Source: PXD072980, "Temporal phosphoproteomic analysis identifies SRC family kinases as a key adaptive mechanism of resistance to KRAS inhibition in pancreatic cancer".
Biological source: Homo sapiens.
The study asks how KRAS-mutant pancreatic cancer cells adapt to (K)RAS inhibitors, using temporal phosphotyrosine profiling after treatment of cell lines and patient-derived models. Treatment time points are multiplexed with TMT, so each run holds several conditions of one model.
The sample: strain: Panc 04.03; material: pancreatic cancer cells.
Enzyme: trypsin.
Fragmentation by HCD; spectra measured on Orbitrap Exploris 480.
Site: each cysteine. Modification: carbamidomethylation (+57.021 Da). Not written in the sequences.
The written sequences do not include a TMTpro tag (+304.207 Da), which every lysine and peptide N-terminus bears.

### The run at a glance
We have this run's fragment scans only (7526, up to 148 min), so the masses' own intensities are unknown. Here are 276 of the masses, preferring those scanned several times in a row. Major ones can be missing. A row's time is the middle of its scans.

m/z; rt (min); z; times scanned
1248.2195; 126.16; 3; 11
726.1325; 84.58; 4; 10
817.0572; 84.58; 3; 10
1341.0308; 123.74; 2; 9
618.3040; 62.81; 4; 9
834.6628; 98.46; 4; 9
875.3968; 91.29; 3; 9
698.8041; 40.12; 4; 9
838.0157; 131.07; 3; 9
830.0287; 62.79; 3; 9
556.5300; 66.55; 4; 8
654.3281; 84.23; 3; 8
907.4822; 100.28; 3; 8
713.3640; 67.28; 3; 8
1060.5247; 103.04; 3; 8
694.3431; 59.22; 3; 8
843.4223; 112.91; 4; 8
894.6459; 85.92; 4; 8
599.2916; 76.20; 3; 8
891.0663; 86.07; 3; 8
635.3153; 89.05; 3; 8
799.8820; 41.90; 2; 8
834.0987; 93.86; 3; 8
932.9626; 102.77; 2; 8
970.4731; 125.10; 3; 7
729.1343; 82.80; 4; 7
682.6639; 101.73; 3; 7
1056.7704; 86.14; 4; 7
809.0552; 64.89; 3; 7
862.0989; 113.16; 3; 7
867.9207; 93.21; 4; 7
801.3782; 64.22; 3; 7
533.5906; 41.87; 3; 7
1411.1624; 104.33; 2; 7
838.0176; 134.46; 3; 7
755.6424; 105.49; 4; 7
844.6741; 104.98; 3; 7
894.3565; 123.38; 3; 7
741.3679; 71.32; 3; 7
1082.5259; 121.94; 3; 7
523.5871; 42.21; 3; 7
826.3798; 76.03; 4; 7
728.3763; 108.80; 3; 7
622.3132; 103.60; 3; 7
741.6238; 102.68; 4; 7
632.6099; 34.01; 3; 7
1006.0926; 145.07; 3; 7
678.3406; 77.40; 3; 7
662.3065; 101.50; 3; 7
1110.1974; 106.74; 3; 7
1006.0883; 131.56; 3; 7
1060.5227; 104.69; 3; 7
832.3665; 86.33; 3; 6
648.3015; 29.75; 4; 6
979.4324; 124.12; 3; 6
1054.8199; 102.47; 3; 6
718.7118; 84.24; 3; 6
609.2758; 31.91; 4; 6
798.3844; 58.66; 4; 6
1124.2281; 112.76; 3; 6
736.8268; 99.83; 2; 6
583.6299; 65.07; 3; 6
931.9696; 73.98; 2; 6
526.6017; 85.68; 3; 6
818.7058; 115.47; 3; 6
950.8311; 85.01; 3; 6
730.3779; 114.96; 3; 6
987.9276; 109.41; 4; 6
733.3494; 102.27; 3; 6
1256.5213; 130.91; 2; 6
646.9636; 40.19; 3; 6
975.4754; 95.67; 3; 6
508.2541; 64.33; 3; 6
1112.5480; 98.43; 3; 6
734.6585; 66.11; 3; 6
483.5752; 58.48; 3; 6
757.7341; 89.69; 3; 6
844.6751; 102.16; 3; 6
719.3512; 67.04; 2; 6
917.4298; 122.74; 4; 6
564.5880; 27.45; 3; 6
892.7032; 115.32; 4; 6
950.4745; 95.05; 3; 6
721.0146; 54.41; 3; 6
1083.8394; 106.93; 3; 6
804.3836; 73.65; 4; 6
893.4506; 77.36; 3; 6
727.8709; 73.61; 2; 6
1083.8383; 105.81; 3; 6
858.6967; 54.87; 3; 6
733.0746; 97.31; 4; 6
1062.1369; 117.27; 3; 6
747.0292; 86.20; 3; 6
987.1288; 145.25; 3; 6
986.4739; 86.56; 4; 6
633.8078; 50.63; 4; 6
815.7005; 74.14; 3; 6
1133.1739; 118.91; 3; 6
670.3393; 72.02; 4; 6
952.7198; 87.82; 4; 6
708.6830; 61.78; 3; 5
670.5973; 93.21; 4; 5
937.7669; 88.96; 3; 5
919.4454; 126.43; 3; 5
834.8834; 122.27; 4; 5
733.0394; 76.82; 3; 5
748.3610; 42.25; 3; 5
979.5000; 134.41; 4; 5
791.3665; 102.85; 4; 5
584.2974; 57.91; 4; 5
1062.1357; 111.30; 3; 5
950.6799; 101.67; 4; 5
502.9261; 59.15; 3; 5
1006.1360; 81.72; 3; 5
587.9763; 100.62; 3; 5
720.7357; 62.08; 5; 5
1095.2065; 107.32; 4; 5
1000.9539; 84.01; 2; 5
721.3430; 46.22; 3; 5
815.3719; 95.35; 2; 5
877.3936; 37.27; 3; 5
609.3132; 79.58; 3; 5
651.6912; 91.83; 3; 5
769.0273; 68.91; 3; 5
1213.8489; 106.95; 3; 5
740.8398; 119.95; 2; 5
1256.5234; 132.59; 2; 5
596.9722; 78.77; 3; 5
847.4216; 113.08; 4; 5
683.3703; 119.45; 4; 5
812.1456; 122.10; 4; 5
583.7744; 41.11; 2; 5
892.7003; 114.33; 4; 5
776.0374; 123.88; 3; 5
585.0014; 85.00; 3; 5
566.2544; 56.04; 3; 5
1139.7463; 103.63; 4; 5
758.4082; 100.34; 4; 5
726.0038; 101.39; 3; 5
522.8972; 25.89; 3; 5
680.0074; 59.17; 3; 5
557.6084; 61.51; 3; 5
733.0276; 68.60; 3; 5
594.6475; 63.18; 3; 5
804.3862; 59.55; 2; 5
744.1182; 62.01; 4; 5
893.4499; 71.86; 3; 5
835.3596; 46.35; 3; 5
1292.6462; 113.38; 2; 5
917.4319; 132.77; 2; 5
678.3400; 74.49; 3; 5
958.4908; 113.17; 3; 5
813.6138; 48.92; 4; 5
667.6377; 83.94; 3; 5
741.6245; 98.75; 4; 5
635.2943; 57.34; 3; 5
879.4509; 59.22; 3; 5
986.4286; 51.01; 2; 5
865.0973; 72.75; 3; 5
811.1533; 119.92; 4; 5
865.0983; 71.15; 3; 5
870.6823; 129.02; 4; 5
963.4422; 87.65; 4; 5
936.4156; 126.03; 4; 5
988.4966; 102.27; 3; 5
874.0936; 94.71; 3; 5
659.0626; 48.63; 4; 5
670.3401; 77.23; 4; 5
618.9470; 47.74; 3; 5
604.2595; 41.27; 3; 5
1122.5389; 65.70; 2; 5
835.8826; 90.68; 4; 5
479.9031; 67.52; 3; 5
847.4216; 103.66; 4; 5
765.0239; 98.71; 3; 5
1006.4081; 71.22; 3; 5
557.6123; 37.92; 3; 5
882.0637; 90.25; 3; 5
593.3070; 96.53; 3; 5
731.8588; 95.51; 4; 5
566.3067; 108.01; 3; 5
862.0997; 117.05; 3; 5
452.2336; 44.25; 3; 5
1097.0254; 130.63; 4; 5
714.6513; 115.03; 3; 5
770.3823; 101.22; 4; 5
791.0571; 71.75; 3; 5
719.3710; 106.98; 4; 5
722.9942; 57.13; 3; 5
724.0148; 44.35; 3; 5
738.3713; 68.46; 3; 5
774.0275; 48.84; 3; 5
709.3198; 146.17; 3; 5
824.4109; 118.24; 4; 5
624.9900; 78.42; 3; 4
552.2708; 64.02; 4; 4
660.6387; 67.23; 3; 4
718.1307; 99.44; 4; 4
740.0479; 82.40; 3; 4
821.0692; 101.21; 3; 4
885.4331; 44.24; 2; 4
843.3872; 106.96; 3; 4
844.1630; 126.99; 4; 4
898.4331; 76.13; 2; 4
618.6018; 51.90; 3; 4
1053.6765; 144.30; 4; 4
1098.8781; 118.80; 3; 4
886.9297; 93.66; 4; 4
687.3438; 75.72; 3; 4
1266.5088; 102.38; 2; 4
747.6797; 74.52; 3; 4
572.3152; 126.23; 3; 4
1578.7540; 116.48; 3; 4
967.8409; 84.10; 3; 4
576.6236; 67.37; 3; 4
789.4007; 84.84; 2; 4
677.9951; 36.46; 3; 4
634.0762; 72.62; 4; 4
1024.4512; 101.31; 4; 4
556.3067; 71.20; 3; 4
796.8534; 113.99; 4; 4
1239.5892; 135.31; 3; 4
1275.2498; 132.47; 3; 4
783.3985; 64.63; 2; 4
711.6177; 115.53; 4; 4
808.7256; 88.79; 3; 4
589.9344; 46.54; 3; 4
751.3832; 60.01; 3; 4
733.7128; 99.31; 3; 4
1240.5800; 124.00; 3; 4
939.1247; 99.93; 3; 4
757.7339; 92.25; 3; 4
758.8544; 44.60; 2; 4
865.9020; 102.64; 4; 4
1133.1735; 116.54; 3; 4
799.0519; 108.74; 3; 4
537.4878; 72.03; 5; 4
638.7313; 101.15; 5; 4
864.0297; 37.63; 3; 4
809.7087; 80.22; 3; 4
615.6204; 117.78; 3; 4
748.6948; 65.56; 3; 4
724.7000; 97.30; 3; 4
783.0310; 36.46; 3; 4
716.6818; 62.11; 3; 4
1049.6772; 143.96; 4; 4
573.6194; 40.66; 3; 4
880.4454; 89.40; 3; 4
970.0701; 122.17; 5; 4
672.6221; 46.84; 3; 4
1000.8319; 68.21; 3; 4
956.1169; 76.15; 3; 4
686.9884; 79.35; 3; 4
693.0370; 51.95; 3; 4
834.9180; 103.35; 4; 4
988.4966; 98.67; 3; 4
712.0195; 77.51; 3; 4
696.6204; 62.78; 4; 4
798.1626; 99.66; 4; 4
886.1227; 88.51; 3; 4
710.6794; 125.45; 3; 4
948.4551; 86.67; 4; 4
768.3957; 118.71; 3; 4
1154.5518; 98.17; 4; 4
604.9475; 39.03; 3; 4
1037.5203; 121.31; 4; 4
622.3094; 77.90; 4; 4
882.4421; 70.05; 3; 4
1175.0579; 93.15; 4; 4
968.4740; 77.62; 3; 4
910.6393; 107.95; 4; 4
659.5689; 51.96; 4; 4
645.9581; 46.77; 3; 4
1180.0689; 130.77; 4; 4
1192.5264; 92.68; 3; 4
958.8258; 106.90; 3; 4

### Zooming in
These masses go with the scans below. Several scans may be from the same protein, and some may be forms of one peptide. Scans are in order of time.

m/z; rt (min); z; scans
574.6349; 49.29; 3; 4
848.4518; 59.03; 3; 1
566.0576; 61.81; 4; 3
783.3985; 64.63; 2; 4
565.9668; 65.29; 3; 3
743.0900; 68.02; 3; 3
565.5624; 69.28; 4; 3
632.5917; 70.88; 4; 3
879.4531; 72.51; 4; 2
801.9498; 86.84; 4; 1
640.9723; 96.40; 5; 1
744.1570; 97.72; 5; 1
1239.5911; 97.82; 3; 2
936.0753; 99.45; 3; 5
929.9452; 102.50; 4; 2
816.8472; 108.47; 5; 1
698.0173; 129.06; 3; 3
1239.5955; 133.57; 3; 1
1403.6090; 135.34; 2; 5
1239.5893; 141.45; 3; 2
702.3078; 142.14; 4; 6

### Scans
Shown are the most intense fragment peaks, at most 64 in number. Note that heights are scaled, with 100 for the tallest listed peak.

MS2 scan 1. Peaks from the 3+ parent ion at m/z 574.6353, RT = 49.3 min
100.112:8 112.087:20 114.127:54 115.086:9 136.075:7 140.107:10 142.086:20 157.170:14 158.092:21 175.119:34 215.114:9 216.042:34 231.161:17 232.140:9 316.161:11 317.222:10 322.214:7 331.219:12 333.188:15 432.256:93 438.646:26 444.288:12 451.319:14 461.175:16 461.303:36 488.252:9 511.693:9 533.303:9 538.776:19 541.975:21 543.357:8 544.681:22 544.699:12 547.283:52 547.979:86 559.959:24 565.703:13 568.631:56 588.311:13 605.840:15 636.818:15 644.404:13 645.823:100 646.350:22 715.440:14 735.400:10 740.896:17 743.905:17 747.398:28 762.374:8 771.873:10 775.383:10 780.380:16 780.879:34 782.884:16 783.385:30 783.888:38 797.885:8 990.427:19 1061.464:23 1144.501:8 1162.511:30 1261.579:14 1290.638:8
Ions assigned: 112.087 immonium R-NH3, 136.075 immonium Y, 158.092 y1-NH3, 175.119 y1, 215.114 y2-NH3, 216.042 immonium Y(ph), 231.161 b1++, 232.140 y2, 316.161 y3-NH3, 322.214 b3-H2O++, 331.219 b3++, 333.188 y3, 432.256 y4, 488.252 b5++, 538.776 b6++, 541.975 p-H3PO4+++, 543.357 b2-NH3, 547.283 y5, 568.631 p-H2O+++, 588.311 b7++, 636.818 b8-H2O++, 644.404 b3-NH3, 645.823 b8++, 646.350 y6, 715.440 b4-NH3, 747.398 y7, 990.427 y8, 1061.464 y9, 1144.501 y10-H2O, 1162.511 y10, 1261.579 y11, 1290.638 b8
Likeliest peptide: RVTAY(+79.97)TVDVTGR
Confidence: near certain
Next best: nothing close

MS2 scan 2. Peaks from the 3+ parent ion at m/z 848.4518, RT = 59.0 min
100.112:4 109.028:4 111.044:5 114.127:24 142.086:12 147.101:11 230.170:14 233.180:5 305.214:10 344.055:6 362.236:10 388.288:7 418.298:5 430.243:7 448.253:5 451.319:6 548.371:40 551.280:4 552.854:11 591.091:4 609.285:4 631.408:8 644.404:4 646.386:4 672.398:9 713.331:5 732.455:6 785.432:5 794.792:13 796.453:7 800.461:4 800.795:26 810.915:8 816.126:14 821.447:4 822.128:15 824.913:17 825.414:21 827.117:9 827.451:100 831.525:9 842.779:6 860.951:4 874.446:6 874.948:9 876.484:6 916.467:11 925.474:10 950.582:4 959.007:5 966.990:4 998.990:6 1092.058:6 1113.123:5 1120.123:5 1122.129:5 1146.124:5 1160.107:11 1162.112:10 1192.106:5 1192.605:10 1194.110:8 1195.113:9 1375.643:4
Ions assigned: 305.214 whole tag, 362.236 b1, 451.319 y1, 548.371 y2, 552.854 b5++, 631.408 y3-CH4SO, 644.404 a4, 672.398 b4, 732.455 y4-CH4SO, 796.453 y4, 824.913 b9++, 825.414 b9++ isotope, 827.117 p-CH4SO+++, 831.525 y5-CH4SO, 842.779 p-NH3+++, 874.446 b10++, 874.948 b10++ isotope, 1375.643 y9-CH4SO
Likeliest peptide: GPNVKGEY(+79.97)DVTM(+15.99)PK
Confidence: near certain
Next best: nothing close

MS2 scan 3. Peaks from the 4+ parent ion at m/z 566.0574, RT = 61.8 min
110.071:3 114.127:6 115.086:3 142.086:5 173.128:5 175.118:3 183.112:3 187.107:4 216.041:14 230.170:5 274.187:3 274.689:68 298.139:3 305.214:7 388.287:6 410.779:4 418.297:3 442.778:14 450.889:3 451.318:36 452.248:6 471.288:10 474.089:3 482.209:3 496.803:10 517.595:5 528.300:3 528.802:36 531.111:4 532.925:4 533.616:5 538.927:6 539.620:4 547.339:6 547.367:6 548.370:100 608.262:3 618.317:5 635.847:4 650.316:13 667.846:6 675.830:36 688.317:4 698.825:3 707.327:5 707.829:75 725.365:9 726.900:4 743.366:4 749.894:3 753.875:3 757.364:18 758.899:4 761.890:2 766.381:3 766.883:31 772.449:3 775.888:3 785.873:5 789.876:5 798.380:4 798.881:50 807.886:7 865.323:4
Ions assigned: 216.041 immonium Y(ph), 274.689 y2++, 305.214 whole tag, 442.778 b2++, 451.318 y1, 452.248 b1, 471.288 b3++, 474.089 internal-DY(+79.97)D, 528.802 b4++, 531.111 internal-GDY(+79.97)D, 548.370 y2, 650.316 b5++, 698.825 b6-H2O++, 707.829 b6++, 757.364 b7++, 798.881 b8-H2O++, 807.886 b8++
Likeliest peptide: M(+15.99)KGDY(+79.97)DVTVPK
Confidence: near certain
Next best: nothing close

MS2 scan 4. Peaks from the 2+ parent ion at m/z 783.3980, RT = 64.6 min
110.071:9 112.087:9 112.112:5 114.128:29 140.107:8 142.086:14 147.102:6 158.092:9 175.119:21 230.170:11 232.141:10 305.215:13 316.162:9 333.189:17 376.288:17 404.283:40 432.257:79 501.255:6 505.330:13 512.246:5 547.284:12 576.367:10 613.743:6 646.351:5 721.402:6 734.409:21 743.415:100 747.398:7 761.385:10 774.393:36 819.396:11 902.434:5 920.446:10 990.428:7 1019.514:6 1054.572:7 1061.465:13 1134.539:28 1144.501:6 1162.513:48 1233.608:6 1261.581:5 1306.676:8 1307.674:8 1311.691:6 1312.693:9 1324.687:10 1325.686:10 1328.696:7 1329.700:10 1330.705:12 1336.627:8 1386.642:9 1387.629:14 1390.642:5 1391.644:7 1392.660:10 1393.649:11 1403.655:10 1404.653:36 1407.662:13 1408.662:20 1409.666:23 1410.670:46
Relative to scan 1, the neutral mass is about 156.10 Da lighter. Shared peaks include scan 1's y3, y4, y5, y6, y7, y8, y9 and y10. Moved by the same mass: scan 1's b8 to 1134.539 (b7 here).
Ions assigned: 112.087 immonium R-NH3, 158.092 y1-NH3, 175.119 y1, 232.141 y2, 305.215 whole tag, 316.162 y3-NH3, 333.189 y3, 376.288 a1, 404.283 b1, 432.257 y4, 505.330 b2, 547.284 y5, 576.367 b3, 646.351 y6, 734.409 p-H3PO4++, 747.398 y7, 774.393 p-H2O++, 819.396 b4, 902.434 b5-H2O, 920.446 b5, 990.428 y8, 1019.514 b6, 1061.465 y9, 1134.539 b7, 1144.501 y10-H2O, 1162.513 y10, 1233.608 b8
Likeliest peptide: VTAY(+79.97)TVDVTGR
Confidence: near certain
Next best: nothing close

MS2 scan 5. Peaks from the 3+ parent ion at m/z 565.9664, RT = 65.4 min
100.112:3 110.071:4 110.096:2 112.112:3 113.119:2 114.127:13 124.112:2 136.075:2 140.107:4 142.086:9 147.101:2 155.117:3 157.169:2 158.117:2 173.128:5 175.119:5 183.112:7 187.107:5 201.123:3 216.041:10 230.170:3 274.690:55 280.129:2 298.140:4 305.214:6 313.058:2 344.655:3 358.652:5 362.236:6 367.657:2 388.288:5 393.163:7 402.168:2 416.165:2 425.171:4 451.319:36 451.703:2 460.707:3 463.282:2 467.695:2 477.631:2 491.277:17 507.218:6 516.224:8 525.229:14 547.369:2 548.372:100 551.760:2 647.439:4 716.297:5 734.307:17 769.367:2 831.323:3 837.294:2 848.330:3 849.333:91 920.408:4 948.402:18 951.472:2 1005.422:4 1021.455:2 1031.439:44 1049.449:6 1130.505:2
Ions assigned: 136.075 immonium Y, 173.128 internal-VT-CO, 183.112 internal-VT-H2O, 201.123 internal-VT, 216.041 immonium Y(ph), 274.690 y2++, 305.214 whole tag, 362.236 b1, 451.319 y1, 463.282 a2, 491.277 b2, 548.372 y2, 647.439 y3, 716.297 b3-H2O, 734.307 b3, 831.323 b4-H2O, 849.333 b4, 920.408 a5, 948.402 b5, 1021.455 a6, 1031.439 b6-H2O, 1049.449 b6, 1130.505 b7-H2O
Likeliest peptide: GEY(+79.97)DVTVPK
Confidence: near certain
Next best: nothing close

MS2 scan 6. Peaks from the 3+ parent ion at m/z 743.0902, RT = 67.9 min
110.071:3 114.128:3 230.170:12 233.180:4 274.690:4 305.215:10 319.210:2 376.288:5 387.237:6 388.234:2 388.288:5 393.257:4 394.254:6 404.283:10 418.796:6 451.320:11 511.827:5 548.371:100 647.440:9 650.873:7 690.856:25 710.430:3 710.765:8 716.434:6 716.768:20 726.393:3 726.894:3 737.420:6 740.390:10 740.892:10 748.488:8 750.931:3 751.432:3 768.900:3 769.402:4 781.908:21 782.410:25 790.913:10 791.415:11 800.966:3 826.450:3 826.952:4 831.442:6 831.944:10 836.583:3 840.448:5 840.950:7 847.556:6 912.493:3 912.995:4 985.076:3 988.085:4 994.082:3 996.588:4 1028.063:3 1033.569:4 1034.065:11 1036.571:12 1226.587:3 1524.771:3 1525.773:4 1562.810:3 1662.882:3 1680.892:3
Against scan 5, the neutral mass is about 531.37 Da heavier. Shared peaks include that scan's y1, y2, y2++ and y3.
Ions assigned: 274.690 y2++, 305.215 whole tag, 376.288 a1, 404.283 b1, 418.796 b2++, 451.320 y1, 511.827 b4++, 548.371 y2, 647.440 y3, 690.856 b6++, 710.430 p-H3PO4+++, 737.420 p-NH3+++, 740.390 b7++, 740.892 b7++ isotope, 748.488 y4, 781.908 b8-H2O++, 782.410 b8-H2O++ isotope, 790.913 b8++, 791.415 b8++ isotope, 831.442 b9-H2O++, 831.944 b9-H2O++ isotope, 836.583 b2, 840.448 b9++, 840.950 b9++ isotope, 847.556 y5, 912.493 y10++, 912.995 y10++ isotope, 1562.810 b8-H2O
Likeliest peptide: VKGEY(+79.97)DVTVPK
Confidence: near certain
Next best: nothing close

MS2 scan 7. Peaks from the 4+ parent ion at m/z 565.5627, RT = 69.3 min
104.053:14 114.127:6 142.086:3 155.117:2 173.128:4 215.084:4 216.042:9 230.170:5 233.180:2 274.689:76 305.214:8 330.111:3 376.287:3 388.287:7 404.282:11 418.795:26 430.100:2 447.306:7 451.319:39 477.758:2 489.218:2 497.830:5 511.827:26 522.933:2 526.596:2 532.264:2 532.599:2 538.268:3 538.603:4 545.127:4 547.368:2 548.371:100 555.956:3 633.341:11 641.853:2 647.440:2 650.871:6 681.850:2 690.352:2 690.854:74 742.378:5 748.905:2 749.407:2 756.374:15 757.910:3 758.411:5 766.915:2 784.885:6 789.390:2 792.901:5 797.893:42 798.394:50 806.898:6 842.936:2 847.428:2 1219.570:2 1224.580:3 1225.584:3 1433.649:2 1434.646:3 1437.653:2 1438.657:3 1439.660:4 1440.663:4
Ions assigned: 104.053 immonium M, 216.042 immonium Y(ph), 274.689 y2++, 305.214 whole tag, 376.287 a1, 404.282 b1, 418.795 b2++, 430.100 internal-GEY(+79.97), 447.306 b3++, 451.319 y1, 511.827 b4++, 545.127 internal-GEY(+79.97)D, 548.371 y2, 633.341 b5++, 647.440 y3, 681.850 b6-H2O++, 690.854 b6++, 756.374 b7++, 797.893 b8-H2O++, 798.394 b8-H2O++ isotope, 806.898 b8++, 847.428 b9-H2O++, 1219.570 y7-H2O
Likeliest peptide: VKGEY(+79.97)DMTVPK
Confidence: near certain
Next best: nothing close

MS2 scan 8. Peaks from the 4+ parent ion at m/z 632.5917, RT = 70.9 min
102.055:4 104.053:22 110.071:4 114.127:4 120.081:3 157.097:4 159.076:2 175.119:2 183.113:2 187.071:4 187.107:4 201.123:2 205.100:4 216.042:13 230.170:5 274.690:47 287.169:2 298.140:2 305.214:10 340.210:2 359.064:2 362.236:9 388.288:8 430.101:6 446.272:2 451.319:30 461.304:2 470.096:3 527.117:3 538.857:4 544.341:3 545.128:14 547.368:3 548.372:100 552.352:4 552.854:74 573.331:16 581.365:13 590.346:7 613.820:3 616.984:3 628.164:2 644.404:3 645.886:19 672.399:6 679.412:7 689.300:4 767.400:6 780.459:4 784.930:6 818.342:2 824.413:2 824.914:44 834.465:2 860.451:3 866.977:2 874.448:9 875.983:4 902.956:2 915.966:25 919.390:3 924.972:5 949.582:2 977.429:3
Compared with scan 2, the neutral mass is about 16.00 Da lighter. Shared peaks include that scan's b1, b4, b5++, b9++, b10++, y1 and y2. Moved by the same mass: that scan's y4 to 780.459.
Ions assigned: 102.055 immonium E, 104.053 immonium M, 159.076 internal-GE-CO, 183.113 internal-VT-H2O, 187.071 internal-GE, 201.123 internal-VT, 216.042 immonium Y(ph), 274.690 y2++, 305.214 whole tag, 340.210 y3++, 359.064 internal-Y(+79.97)D, 362.236 b1, 430.101 internal-GEY(+79.97), 451.319 y1, 544.341 b5-NH3++, 545.128 internal-GEY(+79.97)D, 548.372 y2, 552.854 b5++, 573.331 b3, 581.365 b6++, 644.404 a4, 645.886 b7++, 672.399 b4, 679.412 y3, 767.400 b8++, 780.459 y4, 824.914 b9++, 874.448 b10++, 915.966 b11-H2O++, 924.972 b11++
Likeliest peptide: GPNVKGEY(+79.97)DVTMPK
Confidence: near certain
Next best: nothing close

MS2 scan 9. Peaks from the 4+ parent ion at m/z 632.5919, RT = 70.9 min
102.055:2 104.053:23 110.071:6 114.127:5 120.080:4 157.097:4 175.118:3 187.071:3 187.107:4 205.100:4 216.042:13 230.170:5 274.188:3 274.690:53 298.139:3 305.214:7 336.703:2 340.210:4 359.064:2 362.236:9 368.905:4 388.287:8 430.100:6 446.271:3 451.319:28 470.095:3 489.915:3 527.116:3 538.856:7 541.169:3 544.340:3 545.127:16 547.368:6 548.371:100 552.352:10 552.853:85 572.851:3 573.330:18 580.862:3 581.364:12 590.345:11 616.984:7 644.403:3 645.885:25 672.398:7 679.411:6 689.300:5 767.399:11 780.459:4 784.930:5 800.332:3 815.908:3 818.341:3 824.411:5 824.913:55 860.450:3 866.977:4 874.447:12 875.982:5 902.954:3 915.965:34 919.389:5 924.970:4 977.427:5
Same precursor as scan 8 and at about the same time. Recurring here: that scan's b10++, b11++, y1, y2, y2++, y3, y3++ and y4.
Ions assigned: 102.055 immonium E, 104.053 immonium M, 187.071 internal-GE, 216.042 immonium Y(ph), 274.690 y2++, 305.214 whole tag, 340.210 y3++, 359.064 internal-Y(+79.97)D, 362.236 b1, 430.100 internal-GEY(+79.97), 451.319 y1, 544.340 b5-NH3++, 545.127 internal-GEY(+79.97)D, 548.371 y2, 552.853 b5++, 572.851 b6-NH3++, 573.330 b3, 581.364 b6++, 644.403 a4, 645.885 b7++, 672.398 b4, 679.411 y3, 767.399 b8++, 780.459 y4, 815.908 b9-H2O++, 824.913 b9++, 874.447 b10++, 915.965 b11-H2O++, 924.970 b11++
Likeliest peptide: GPNVKGEY(+79.97)DVTMPK
Confidence: near certain
Next best: nothing close

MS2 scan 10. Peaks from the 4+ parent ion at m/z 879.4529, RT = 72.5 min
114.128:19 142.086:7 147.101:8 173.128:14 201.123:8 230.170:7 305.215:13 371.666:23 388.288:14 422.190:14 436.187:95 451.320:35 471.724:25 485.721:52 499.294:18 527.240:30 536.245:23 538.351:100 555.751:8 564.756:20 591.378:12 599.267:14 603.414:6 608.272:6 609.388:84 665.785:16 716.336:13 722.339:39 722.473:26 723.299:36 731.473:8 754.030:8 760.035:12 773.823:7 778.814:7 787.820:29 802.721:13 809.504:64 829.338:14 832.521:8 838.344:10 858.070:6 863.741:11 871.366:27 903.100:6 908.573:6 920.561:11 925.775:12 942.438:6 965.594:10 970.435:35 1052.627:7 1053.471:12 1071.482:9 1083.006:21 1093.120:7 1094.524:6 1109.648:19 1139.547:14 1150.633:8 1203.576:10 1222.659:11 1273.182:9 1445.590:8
Ions assigned: 173.128 internal-VT-CO, 201.123 internal-VT, 305.215 whole tag, 371.666 b3++, 436.187 b4++, 451.320 y1, 485.721 b5++, 499.294 b2, 527.240 b6-H2O++, 536.245 b6++, 538.351 y2, 555.751 b7-H2O++, 564.756 b7++, 591.378 y3-H2O, 599.267 b8-H2O++, 603.414 internal-GKL, 608.272 b8++, 609.388 y3, 665.785 b9++, 722.339 b14+++, 722.473 y4, 723.299 b10++, 731.473 internal-GKLQ, 760.035 b15+++, 778.814 b11-H2O++, 787.820 b11++, 802.721 b16+++, 809.504 y5, 829.338 b12-H2O++, 838.344 b12++, 871.366 b4, 908.573 y6, 920.561 y13++, 942.438 a5, 965.594 y7, 970.435 b5, 1052.627 y8, 1053.471 b6-H2O, 1071.482 b6, 1083.006 b14++, 1093.120 y16++, 1109.648 y9, 1139.547 b15++, 1150.633 y17++, 1203.576 b16++, 1222.659 y19++, 1273.182 y20++, 1445.590 b10
Likeliest peptide: GHY(+79.97)EVTGSDDETGKLQGSGVSLASK
Confidence: near certain
Next best: nothing close

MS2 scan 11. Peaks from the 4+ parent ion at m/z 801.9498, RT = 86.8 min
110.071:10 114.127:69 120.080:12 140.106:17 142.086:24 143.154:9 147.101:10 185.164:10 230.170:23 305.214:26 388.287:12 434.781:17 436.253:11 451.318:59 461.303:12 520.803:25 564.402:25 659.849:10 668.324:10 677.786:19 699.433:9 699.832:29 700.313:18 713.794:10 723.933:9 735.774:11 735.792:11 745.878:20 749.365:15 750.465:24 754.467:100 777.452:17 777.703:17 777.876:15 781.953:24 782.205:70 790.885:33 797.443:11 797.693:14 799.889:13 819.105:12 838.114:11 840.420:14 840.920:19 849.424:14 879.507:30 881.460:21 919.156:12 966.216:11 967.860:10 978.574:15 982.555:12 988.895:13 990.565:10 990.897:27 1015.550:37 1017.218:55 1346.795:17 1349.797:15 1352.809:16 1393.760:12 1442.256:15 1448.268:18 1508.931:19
Ions assigned: 305.214 whole tag, 434.781 b2++, 436.253 b1, 451.318 y1, 520.803 b4++, 564.402 y2, 699.832 b6++, 749.365 b7++, 750.465 y4, 754.467 y8++, 777.452 p-H3PO4++++, 777.703 p-H3PO4++++ isotope, 790.885 b8-H2O++, 797.443 p-H2O++++, 797.693 p-NH3++++, 799.889 b8++, 819.105 b13+++, 838.114 b14+++, 840.420 b9-H2O++, 840.920 b9-H2O++ isotope, 849.424 b9++, 879.507 y5, 978.574 y6
Likeliest peptide: MKGDY(+79.97)DVTVPKVEGEIK
Confidence: near certain
Next best: nothing close

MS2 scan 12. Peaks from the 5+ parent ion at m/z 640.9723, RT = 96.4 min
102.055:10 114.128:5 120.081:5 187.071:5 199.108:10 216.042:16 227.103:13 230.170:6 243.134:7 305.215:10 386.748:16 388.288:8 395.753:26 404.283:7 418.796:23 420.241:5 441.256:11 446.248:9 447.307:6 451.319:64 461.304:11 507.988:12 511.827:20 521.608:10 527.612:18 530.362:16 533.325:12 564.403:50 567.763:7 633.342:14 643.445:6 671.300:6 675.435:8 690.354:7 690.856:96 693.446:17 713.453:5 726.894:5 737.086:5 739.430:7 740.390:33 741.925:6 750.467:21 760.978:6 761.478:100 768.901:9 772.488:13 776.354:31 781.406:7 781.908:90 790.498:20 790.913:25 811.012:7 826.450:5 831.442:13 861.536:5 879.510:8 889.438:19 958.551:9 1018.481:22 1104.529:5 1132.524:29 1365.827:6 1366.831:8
Compared with scan 6, the neutral mass is about 973.58 Da heavier. Recurring here: that scan's b1, b2++, b4++, b6++, b7++, b8++ and y1. Shifted by that mass, divided by the ion's charge: that scan's y2++ to 761.478 (y8++ here).
Ions assigned: 102.055 immonium E, 187.071 internal-GE, 216.042 immonium Y(ph), 243.134 internal-LE, 305.215 whole tag, 404.283 b1, 418.796 b2++, 447.307 b3++, 451.319 y1, 507.988 y8+++, 511.827 b4++, 530.362 internal-PK, 564.403 y2, 633.342 b5++, 643.445 internal-PKL, 675.435 y3-H2O, 690.856 b6++, 693.446 y3, 737.086 b11+++, 740.390 b7++, 750.467 y4, 761.478 y8++, 772.488 internal-PKLE, 781.908 b8-H2O++, 790.913 b8++, 811.012 y9++, 831.442 b9-H2O++, 861.536 y10++, 879.510 y5, 958.551 internal-PKLEGE
Likeliest peptide: VKGEY(+79.97)DVTVPKLEGELK
Confidence: near certain
Next best: nothing close

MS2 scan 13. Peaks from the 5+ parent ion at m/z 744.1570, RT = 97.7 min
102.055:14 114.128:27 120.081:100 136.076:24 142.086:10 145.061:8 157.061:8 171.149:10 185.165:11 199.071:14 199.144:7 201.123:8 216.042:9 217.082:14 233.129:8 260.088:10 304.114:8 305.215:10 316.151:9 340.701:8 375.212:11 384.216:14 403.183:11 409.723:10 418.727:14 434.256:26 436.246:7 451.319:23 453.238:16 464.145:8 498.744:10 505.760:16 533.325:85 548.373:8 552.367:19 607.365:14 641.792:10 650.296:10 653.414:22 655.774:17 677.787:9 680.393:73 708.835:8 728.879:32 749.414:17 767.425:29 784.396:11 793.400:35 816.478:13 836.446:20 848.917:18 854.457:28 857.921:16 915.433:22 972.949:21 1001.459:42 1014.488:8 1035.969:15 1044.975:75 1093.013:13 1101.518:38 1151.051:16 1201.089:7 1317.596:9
Ions assigned: 102.055 immonium E, 120.081 immonium F, 136.076 immonium Y, 145.061 internal-SG, 171.149 internal-VV-CO, 199.071 internal-SE-H2O, 199.144 internal-VV, 201.123 internal-LS, 216.042 immonium Y(ph), 217.082 internal-SE, 260.088 internal-SGD, 304.114 internal-SSE, 305.215 whole tag, 316.151 internal-SEV, 403.183 internal-SSEV, 434.256 b1, 451.319 y1, 464.145 internal-CSSE, 533.325 b2, 552.367 y2, 607.365 y7++, 653.414 y3, 680.393 b3, 728.879 y8++, 749.414 b4-H2O, 767.425 b4, 784.396 y9-H2O++, 793.400 y9++, 816.478 y4, 836.446 b5-H2O, 848.917 y10-H2O++, 854.457 b5, 857.921 y10++, 915.433 y11++, 972.949 y12++, 1001.459 y13++, 1014.488 b6, 1035.969 y14-H2O++, 1044.975 y14++, 1093.013 y15-NH3++, 1101.518 b7, 1151.051 y16++, 1317.596 b9
Likeliest peptide: EVFSSCSSEVVLSGDDEEY(+79.97)QRIYTTK
Confidence: very likely
Next best: nothing close

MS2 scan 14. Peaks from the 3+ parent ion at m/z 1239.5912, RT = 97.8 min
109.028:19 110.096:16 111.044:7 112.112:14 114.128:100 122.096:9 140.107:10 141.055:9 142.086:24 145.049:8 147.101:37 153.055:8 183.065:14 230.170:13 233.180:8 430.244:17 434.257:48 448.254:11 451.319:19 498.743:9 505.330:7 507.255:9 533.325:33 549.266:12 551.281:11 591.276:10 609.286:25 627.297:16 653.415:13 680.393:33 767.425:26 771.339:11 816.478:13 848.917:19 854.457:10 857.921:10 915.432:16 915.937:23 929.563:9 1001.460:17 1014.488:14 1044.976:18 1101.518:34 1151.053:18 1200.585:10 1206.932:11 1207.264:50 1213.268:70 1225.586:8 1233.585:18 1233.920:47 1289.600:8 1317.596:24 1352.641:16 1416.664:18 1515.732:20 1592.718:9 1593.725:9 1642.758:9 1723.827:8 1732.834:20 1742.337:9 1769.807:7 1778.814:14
Same neutral mass as scan 13, at another charge and at about the same time. Shared peaks include that scan's y1, y3, y4, y10++, y11++, y13++, y14++ and y16++.
Ions assigned: 434.257 b1, 451.319 y1, 505.330 a2, 533.325 b2, 653.415 y3, 680.393 b3, 767.425 b4, 816.478 y4, 848.917 y10-H2O++, 854.457 b5, 857.921 y10++, 915.432 y11++, 915.937 y11++ isotope, 929.563 y5, 1001.460 y13++, 1014.488 b6, 1044.976 y14++, 1101.518 b7, 1151.053 y16++, 1200.585 y17++, 1206.932 p-H3PO4+++, 1233.585 p-H2O+++, 1233.920 p-NH3+++, 1289.600 a9, 1317.596 b9, 1416.664 b10, 1515.732 b11, 1592.718 y24++
Likeliest peptide: EVFSSCSSEVVLSGDDEEY(+79.97)QRIYTTK
Confidence: near certain
Next best: nothing close

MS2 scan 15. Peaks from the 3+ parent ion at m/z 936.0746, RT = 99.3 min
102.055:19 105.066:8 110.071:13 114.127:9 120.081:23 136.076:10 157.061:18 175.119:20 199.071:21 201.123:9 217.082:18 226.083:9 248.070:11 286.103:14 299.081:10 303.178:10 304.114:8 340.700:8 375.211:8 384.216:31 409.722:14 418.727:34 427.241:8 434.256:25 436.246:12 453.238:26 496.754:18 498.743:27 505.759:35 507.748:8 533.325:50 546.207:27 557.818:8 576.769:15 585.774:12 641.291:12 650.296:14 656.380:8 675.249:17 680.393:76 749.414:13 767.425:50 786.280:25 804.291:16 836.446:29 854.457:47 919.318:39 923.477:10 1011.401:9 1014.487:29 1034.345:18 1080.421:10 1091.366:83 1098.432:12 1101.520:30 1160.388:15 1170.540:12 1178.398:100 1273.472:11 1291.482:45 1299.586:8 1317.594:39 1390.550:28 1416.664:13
Relative to scan 13, this peptide measures about 910.55 Da lighter. Recurring here: that scan's b1, b2, b3, b4, b5, b6, b7 and b9.
Ions assigned: 102.055 immonium E, 120.081 immonium F, 136.076 immonium Y, 175.119 y1, 199.071 internal-SE-H2O, 201.123 internal-LS, 217.082 internal-SE, 248.070 internal-SC, 286.103 internal-SSE-H2O, 303.178 y2, 304.114 internal-SSE, 434.256 b1, 533.325 b2, 546.207 y3, 675.249 y4, 680.393 b3, 749.414 b4-H2O, 767.425 b4, 786.280 y5-H2O, 804.291 y5, 836.446 b5-H2O, 854.457 b5, 919.318 y6, 1011.401 y17-H2O++, 1014.487 b6, 1034.345 y7, 1091.366 y8, 1101.520 b7, 1160.388 y9-H2O, 1170.540 b8-H2O, 1178.398 y9, 1273.472 y10-H2O, 1291.482 y10, 1299.586 b9-H2O, 1317.594 b9, 1390.550 y11, 1416.664 b10
Likeliest peptide: EVFSSCSSEVVLSGDDEEY(+79.97)QR
Confidence: near certain
Next best: nothing close

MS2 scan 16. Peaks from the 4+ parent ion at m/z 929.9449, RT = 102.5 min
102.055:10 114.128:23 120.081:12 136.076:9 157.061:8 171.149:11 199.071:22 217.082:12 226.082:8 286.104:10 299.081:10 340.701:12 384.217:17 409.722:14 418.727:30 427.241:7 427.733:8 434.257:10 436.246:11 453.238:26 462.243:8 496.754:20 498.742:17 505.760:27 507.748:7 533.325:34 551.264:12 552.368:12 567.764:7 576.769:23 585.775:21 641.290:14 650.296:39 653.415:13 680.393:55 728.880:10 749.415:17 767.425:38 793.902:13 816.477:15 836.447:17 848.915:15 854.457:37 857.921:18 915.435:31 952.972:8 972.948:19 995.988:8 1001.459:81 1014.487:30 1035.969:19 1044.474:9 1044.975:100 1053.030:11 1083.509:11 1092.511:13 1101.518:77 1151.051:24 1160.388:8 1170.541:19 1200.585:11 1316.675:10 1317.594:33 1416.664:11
The same neutral mass as scan 14, in a different charge state, but 5 min later. Shared peaks include scan 14's y3, y4, y10++, y11++, y13++, y14++, y16++ and y17++.
Ions assigned: 102.055 immonium E, 120.081 immonium F, 136.076 immonium Y, 199.071 internal-SE-H2O, 217.082 internal-SE, 434.257 b1, 533.325 b2, 552.368 y2, 653.415 y3, 680.393 b3, 728.880 y8++, 749.415 b4-H2O, 767.425 b4, 816.477 y4, 836.447 b5-H2O, 848.915 y10-H2O++, 854.457 b5, 857.921 y10++, 915.435 y11++, 972.948 y12++, 1001.459 y13++, 1014.487 b6, 1035.969 y14-H2O++, 1044.975 y14++, 1083.509 b7-H2O, 1092.511 y15-H2O++, 1101.518 b7, 1151.051 y16++, 1170.541 b8-H2O, 1200.585 y17++, 1317.594 b9, 1416.664 b10
Likeliest peptide: EVFSSCSSEVVLSGDDEEY(+79.97)QRIYTTK
Confidence: very likely
Next best: EVFSSCSSEVVLSGDDEEYQRIY(+79.97)TTK, long shot
Localization is not certain.

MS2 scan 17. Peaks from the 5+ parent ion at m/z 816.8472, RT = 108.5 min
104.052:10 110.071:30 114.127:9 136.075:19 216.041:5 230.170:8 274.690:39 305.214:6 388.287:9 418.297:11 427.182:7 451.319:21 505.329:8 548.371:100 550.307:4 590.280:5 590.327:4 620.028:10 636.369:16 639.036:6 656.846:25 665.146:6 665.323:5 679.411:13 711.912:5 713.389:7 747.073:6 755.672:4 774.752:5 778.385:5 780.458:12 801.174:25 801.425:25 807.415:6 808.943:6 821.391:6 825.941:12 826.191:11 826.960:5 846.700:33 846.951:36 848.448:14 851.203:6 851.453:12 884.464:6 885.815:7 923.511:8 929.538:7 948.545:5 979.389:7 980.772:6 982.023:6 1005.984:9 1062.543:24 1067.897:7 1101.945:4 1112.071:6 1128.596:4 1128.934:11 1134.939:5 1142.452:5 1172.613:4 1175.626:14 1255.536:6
Relative to scan 9, this peptide measures about 1552.86 Da heavier. Recurring here: scan 9's y1, y2, y2++, y3 and y4.
Ions assigned: 104.052 immonium M, 110.071 immonium H, 136.075 immonium Y, 216.041 immonium Y(ph), 274.690 y2++, 305.214 whole tag, 418.297 b1, 427.182 internal-PDVD, 451.319 y1, 505.329 b2, 548.371 y2, 620.028 b11+++, 636.369 b3, 639.036 b12+++, 656.846 b9++, 679.411 y3, 713.389 b10++, 780.458 y4, 848.448 b5, 885.815 y15+++, 923.511 y16+++, 929.538 b11++, 948.545 b18+++, 1062.543 b7, 1067.897 b20+++, 1112.071 y14++, 1175.626 b8
Likeliest peptide: ISMPDVDLHLKGPNVKGEY(+79.97)DVTMPK
Confidence: near certain
Next best: nothing close

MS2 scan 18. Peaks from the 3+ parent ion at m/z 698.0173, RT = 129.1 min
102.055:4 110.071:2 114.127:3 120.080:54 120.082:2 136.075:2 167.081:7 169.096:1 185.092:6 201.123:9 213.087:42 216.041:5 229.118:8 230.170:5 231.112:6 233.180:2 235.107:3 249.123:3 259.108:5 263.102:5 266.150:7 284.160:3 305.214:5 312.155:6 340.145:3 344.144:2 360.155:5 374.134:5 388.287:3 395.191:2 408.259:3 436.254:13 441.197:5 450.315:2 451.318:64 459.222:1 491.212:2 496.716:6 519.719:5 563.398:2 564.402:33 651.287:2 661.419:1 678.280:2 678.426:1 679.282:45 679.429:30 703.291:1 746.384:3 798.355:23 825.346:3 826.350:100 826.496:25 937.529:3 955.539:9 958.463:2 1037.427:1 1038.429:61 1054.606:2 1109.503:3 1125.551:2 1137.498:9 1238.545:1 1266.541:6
Ions assigned: 102.055 immonium E, 120.080 immonium F, 136.075 immonium Y, 185.092 internal-PD-CO, 201.123 internal-VE-CO, 213.087 internal-PD, 216.041 immonium Y(ph), 229.118 internal-VE, 235.107 internal-FD-CO, 263.102 internal-FD, 305.214 whole tag, 312.155 internal-PDV, 344.144 internal-DVE, 360.155 internal-FPD, 408.259 a1, 436.254 b1, 441.197 internal-PDVE, 451.318 y1, 459.222 internal-FPDV, 491.212 internal-DVEF, 564.402 y2, 651.287 a2, 661.419 y3-H2O, 679.282 b2, 679.429 y3, 703.291 internal-PDVEFD, 798.355 a3, 826.350 b3, 826.496 y4, 937.529 y5-H2O, 955.539 y5, 1038.429 b5, 1054.606 y6, 1109.503 a6, 1137.498 b6, 1238.545 a7, 1266.541 b7
Likeliest peptide: MY(+79.97)FPDVEFDIK
Confidence: near certain
Next best: nothing close

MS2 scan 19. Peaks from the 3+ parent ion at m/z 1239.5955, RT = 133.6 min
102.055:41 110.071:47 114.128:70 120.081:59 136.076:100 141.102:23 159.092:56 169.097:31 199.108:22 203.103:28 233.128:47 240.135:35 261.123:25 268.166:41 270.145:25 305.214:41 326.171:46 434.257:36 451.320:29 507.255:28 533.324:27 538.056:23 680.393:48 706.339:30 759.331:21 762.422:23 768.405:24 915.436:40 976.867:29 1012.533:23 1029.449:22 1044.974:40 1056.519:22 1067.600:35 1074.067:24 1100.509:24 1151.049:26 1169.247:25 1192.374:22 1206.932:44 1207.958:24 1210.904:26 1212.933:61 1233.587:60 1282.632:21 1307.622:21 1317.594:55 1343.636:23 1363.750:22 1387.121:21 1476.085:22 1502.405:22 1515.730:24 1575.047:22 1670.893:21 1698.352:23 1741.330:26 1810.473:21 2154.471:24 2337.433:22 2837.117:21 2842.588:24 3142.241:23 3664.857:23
Same precursor as scan 14, but 36 min later. A modification may sit on another residue here, which would move the fragments between the two sites. Shared peaks include that scan's b2, b3, b9, b11, y1, y11++, y14++ and y16++.
Ions assigned: 102.055 immonium E, 120.081 immonium F, 136.076 immonium Y, 305.214 whole tag, 434.257 b1, 451.320 y1, 533.324 b2, 680.393 b3, 915.436 y11++, 1044.974 y14++, 1151.049 y16++, 1206.932 p-H3PO4+++, 1233.587 p-H2O+++, 1317.594 b9, 1343.636 y20-NH3++, 1515.730 b11
Likeliest peptide: EVFSSCSSEVVLSGDDEEYQRIY(+79.97)TTK
Confidence: likely
Next best: EVFSSCSSEVVLSGDDEEY(+79.97)QRIYTTK, long shot
Localization is not certain.

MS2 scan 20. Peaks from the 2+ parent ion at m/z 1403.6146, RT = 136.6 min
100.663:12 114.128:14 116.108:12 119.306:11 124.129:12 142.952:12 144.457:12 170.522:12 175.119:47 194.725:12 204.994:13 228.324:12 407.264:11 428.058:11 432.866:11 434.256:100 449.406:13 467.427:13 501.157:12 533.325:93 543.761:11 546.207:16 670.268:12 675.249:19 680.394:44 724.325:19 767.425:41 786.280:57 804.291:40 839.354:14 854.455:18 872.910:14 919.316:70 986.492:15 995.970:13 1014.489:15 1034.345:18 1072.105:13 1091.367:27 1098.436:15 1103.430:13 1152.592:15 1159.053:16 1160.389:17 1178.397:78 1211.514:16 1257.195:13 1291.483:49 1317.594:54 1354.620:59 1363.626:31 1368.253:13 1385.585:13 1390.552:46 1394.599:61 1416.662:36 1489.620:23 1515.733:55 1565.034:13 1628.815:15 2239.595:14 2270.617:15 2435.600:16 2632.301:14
The same neutral mass as scan 15, in a different charge state, but 37 min later. Shared peaks include scan 15's y4, y5, y6, y7, y8, y9, y10 and y11.
Ions assigned: 175.119 y1, 434.256 b1, 533.325 b2, 546.207 y3, 675.249 y4, 680.394 b3, 767.425 b4, 786.280 y5-H2O, 804.291 y5, 854.455 b5, 919.316 y6, 986.492 a6, 1014.489 b6, 1034.345 y7, 1091.367 y8, 1160.389 y9-H2O, 1178.397 y9, 1291.483 y10, 1317.594 b9, 1354.620 p-H3PO4++, 1390.552 y11, 1394.599 p-H2O++, 1416.662 b10, 1489.620 y12, 1515.733 b11, 1628.815 b12
Likeliest peptide: EVFSSCSSEVVLSGDDEEY(+79.97)QR
Confidence: near certain
Next best: nothing close

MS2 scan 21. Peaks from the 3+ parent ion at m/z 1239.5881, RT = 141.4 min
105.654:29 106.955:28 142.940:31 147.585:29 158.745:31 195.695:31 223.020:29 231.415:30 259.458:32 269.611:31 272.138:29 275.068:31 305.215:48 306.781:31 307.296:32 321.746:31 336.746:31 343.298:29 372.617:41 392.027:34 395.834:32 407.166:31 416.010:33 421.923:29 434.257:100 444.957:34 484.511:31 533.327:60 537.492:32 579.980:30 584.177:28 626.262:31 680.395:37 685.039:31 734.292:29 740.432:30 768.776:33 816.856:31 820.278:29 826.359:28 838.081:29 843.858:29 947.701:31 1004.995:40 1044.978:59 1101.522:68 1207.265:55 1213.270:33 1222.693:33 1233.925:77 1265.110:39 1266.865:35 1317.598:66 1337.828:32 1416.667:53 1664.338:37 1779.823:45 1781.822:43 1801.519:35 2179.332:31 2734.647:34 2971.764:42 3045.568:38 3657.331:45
Same neutral mass as scan 13, at another charge, but 44 min later. A modification may sit on another residue here, which would move the fragments between the two sites. Recurring here: scan 13's b1, b2, b3, b7, b9 and y14++.
Ions assigned: 305.215 whole tag, 434.257 b1, 533.327 b2, 680.395 b3, 1044.978 y14++, 1101.522 b7, 1233.925 p-NH3+++, 1265.110 y18++, 1317.598 b9, 1416.667 b10
Likeliest peptide: EVFSSCSSEVVLSGDDEEYQRIY(+79.97)TTK
Confidence: likely
Next best: EVFSSCSSEVVLSGDDEEY(+79.97)QRIYTTK, long shot
Localization is not certain.

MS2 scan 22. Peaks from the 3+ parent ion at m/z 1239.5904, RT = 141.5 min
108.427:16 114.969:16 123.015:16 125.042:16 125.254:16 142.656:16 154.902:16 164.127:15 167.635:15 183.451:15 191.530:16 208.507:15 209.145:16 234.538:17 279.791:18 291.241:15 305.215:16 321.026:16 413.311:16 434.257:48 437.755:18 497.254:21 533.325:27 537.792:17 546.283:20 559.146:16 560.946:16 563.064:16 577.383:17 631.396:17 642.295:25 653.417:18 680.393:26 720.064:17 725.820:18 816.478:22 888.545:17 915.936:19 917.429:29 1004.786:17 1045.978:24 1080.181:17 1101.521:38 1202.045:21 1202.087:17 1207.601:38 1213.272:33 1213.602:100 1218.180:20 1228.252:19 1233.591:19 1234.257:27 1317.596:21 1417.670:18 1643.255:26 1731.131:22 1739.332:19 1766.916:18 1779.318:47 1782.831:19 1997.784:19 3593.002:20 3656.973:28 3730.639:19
The same neutral mass as scan 13, in a different charge state, but 44 min later. Recurring here: that scan's b1, b2, b3, b7, b9, y3 and y4.
Ions assigned: 305.215 whole tag, 434.257 b1, 533.325 b2, 653.417 y3, 680.393 b3, 816.478 y4, 1101.521 b7, 1233.591 p-H2O+++, 1317.596 b9
Likeliest peptide: EVFSSCSSEVVLSGDDEEY(+79.97)QRIYTTK
Confidence: very likely
Next best: nothing close

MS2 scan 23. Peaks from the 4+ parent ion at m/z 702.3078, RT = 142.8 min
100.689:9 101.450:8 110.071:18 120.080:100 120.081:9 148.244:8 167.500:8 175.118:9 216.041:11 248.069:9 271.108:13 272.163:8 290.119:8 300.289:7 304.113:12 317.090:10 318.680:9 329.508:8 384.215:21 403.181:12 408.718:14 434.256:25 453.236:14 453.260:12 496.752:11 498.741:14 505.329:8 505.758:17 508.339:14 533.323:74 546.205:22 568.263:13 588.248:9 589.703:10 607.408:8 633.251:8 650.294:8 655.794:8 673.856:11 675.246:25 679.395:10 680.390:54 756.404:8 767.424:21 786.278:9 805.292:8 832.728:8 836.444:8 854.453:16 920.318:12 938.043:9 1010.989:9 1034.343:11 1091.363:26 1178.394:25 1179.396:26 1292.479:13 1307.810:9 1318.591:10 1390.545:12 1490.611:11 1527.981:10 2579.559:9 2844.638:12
The same neutral mass as scan 15, at another charge, but 44 min later. The peaks in common include that scan's b5, y1, y3, y4, y7, y8, y9 and y11.
Ions assigned: 120.081 immonium F, 175.118 y1, 216.041 immonium Y(ph), 304.113 internal-SSE, 403.181 internal-SSEV, 434.256 b1, 505.329 a2, 533.323 b2, 546.205 y3, 589.703 y9++, 675.246 y4, 680.390 b3, 767.424 b4, 786.278 y5-H2O, 836.444 b5-H2O, 854.453 b5, 1034.343 y7, 1091.363 y8, 1178.394 y9, 1179.396 y9 isotope, 1390.545 y11
Likeliest peptide: EVFSSCSSEVVLSGDDEEY(+79.97)QR
Confidence: near certain
Next best: nothing close

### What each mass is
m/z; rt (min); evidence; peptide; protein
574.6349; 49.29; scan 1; RVTAY(+79.97)TVDVTGR; AHNAK
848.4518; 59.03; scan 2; GPNVKGEY(+79.97)DVTM(+15.99)PK; AHNAK
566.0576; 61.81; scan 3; M(+15.99)KGDY(+79.97)DVTVPK; AHNAK
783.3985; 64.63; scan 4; VTAY(+79.97)TVDVTGR; AHNAK
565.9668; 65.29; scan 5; GEY(+79.97)DVTVPK; AHNAK
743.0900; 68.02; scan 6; VKGEY(+79.97)DVTVPK; AHNAK
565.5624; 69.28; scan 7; VKGEY(+79.97)DMTVPK; AHNAK
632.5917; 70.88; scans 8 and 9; GPNVKGEY(+79.97)DVTMPK; AHNAK
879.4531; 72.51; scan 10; GHY(+79.97)EVTGSDDETGKLQGSGVSLASK; AHNAK
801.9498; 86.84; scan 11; MKGDY(+79.97)DVTVPKVEGEIK; AHNAK
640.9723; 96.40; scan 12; VKGEY(+79.97)DVTVPKLEGELK; AHNAK
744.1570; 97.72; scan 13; EVFSSCSSEVVLSGDDEEY(+79.97)QRIYTTK; AHNAK
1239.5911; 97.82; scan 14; EVFSSCSSEVVLSGDDEEY(+79.97)QRIYTTK; AHNAK
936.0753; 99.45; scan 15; EVFSSCSSEVVLSGDDEEY(+79.97)QR; AHNAK
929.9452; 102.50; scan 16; EVFSSCSSEVVLSGDDEEY(+79.97)QRIYTTK (site uncertain); AHNAK
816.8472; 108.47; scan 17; ISMPDVDLHLKGPNVKGEY(+79.97)DVTMPK; AHNAK
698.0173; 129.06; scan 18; MY(+79.97)FPDVEFDIK; AHNAK
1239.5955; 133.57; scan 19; EVFSSCSSEVVLSGDDEEYQRIY(+79.97)TTK (site uncertain); AHNAK
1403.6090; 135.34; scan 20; EVFSSCSSEVVLSGDDEEY(+79.97)QR; AHNAK
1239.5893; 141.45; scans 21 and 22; EVFSSCSSEVVLSGDDEEY(+79.97)QRIYTTK; AHNAK
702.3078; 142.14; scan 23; EVFSSCSSEVVLSGDDEEY(+79.97)QR; AHNAK

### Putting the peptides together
- Scans 1, 2, 3, 4, 5, 6, 7, 8, 9, 10, 11, 12, 13, 14, 15, 16, 17, 18, 19, 20, 21, 22 and 23: 14 peptides of Neuroblast differentiation-associated protein AHNAK (AHNAK, Q09666). These scans cover residues 103-128, 156-167, 711-727, 818-842, 960-970, 1465-1481, 5088-5098 and 5834-5858 of its 5890 residues.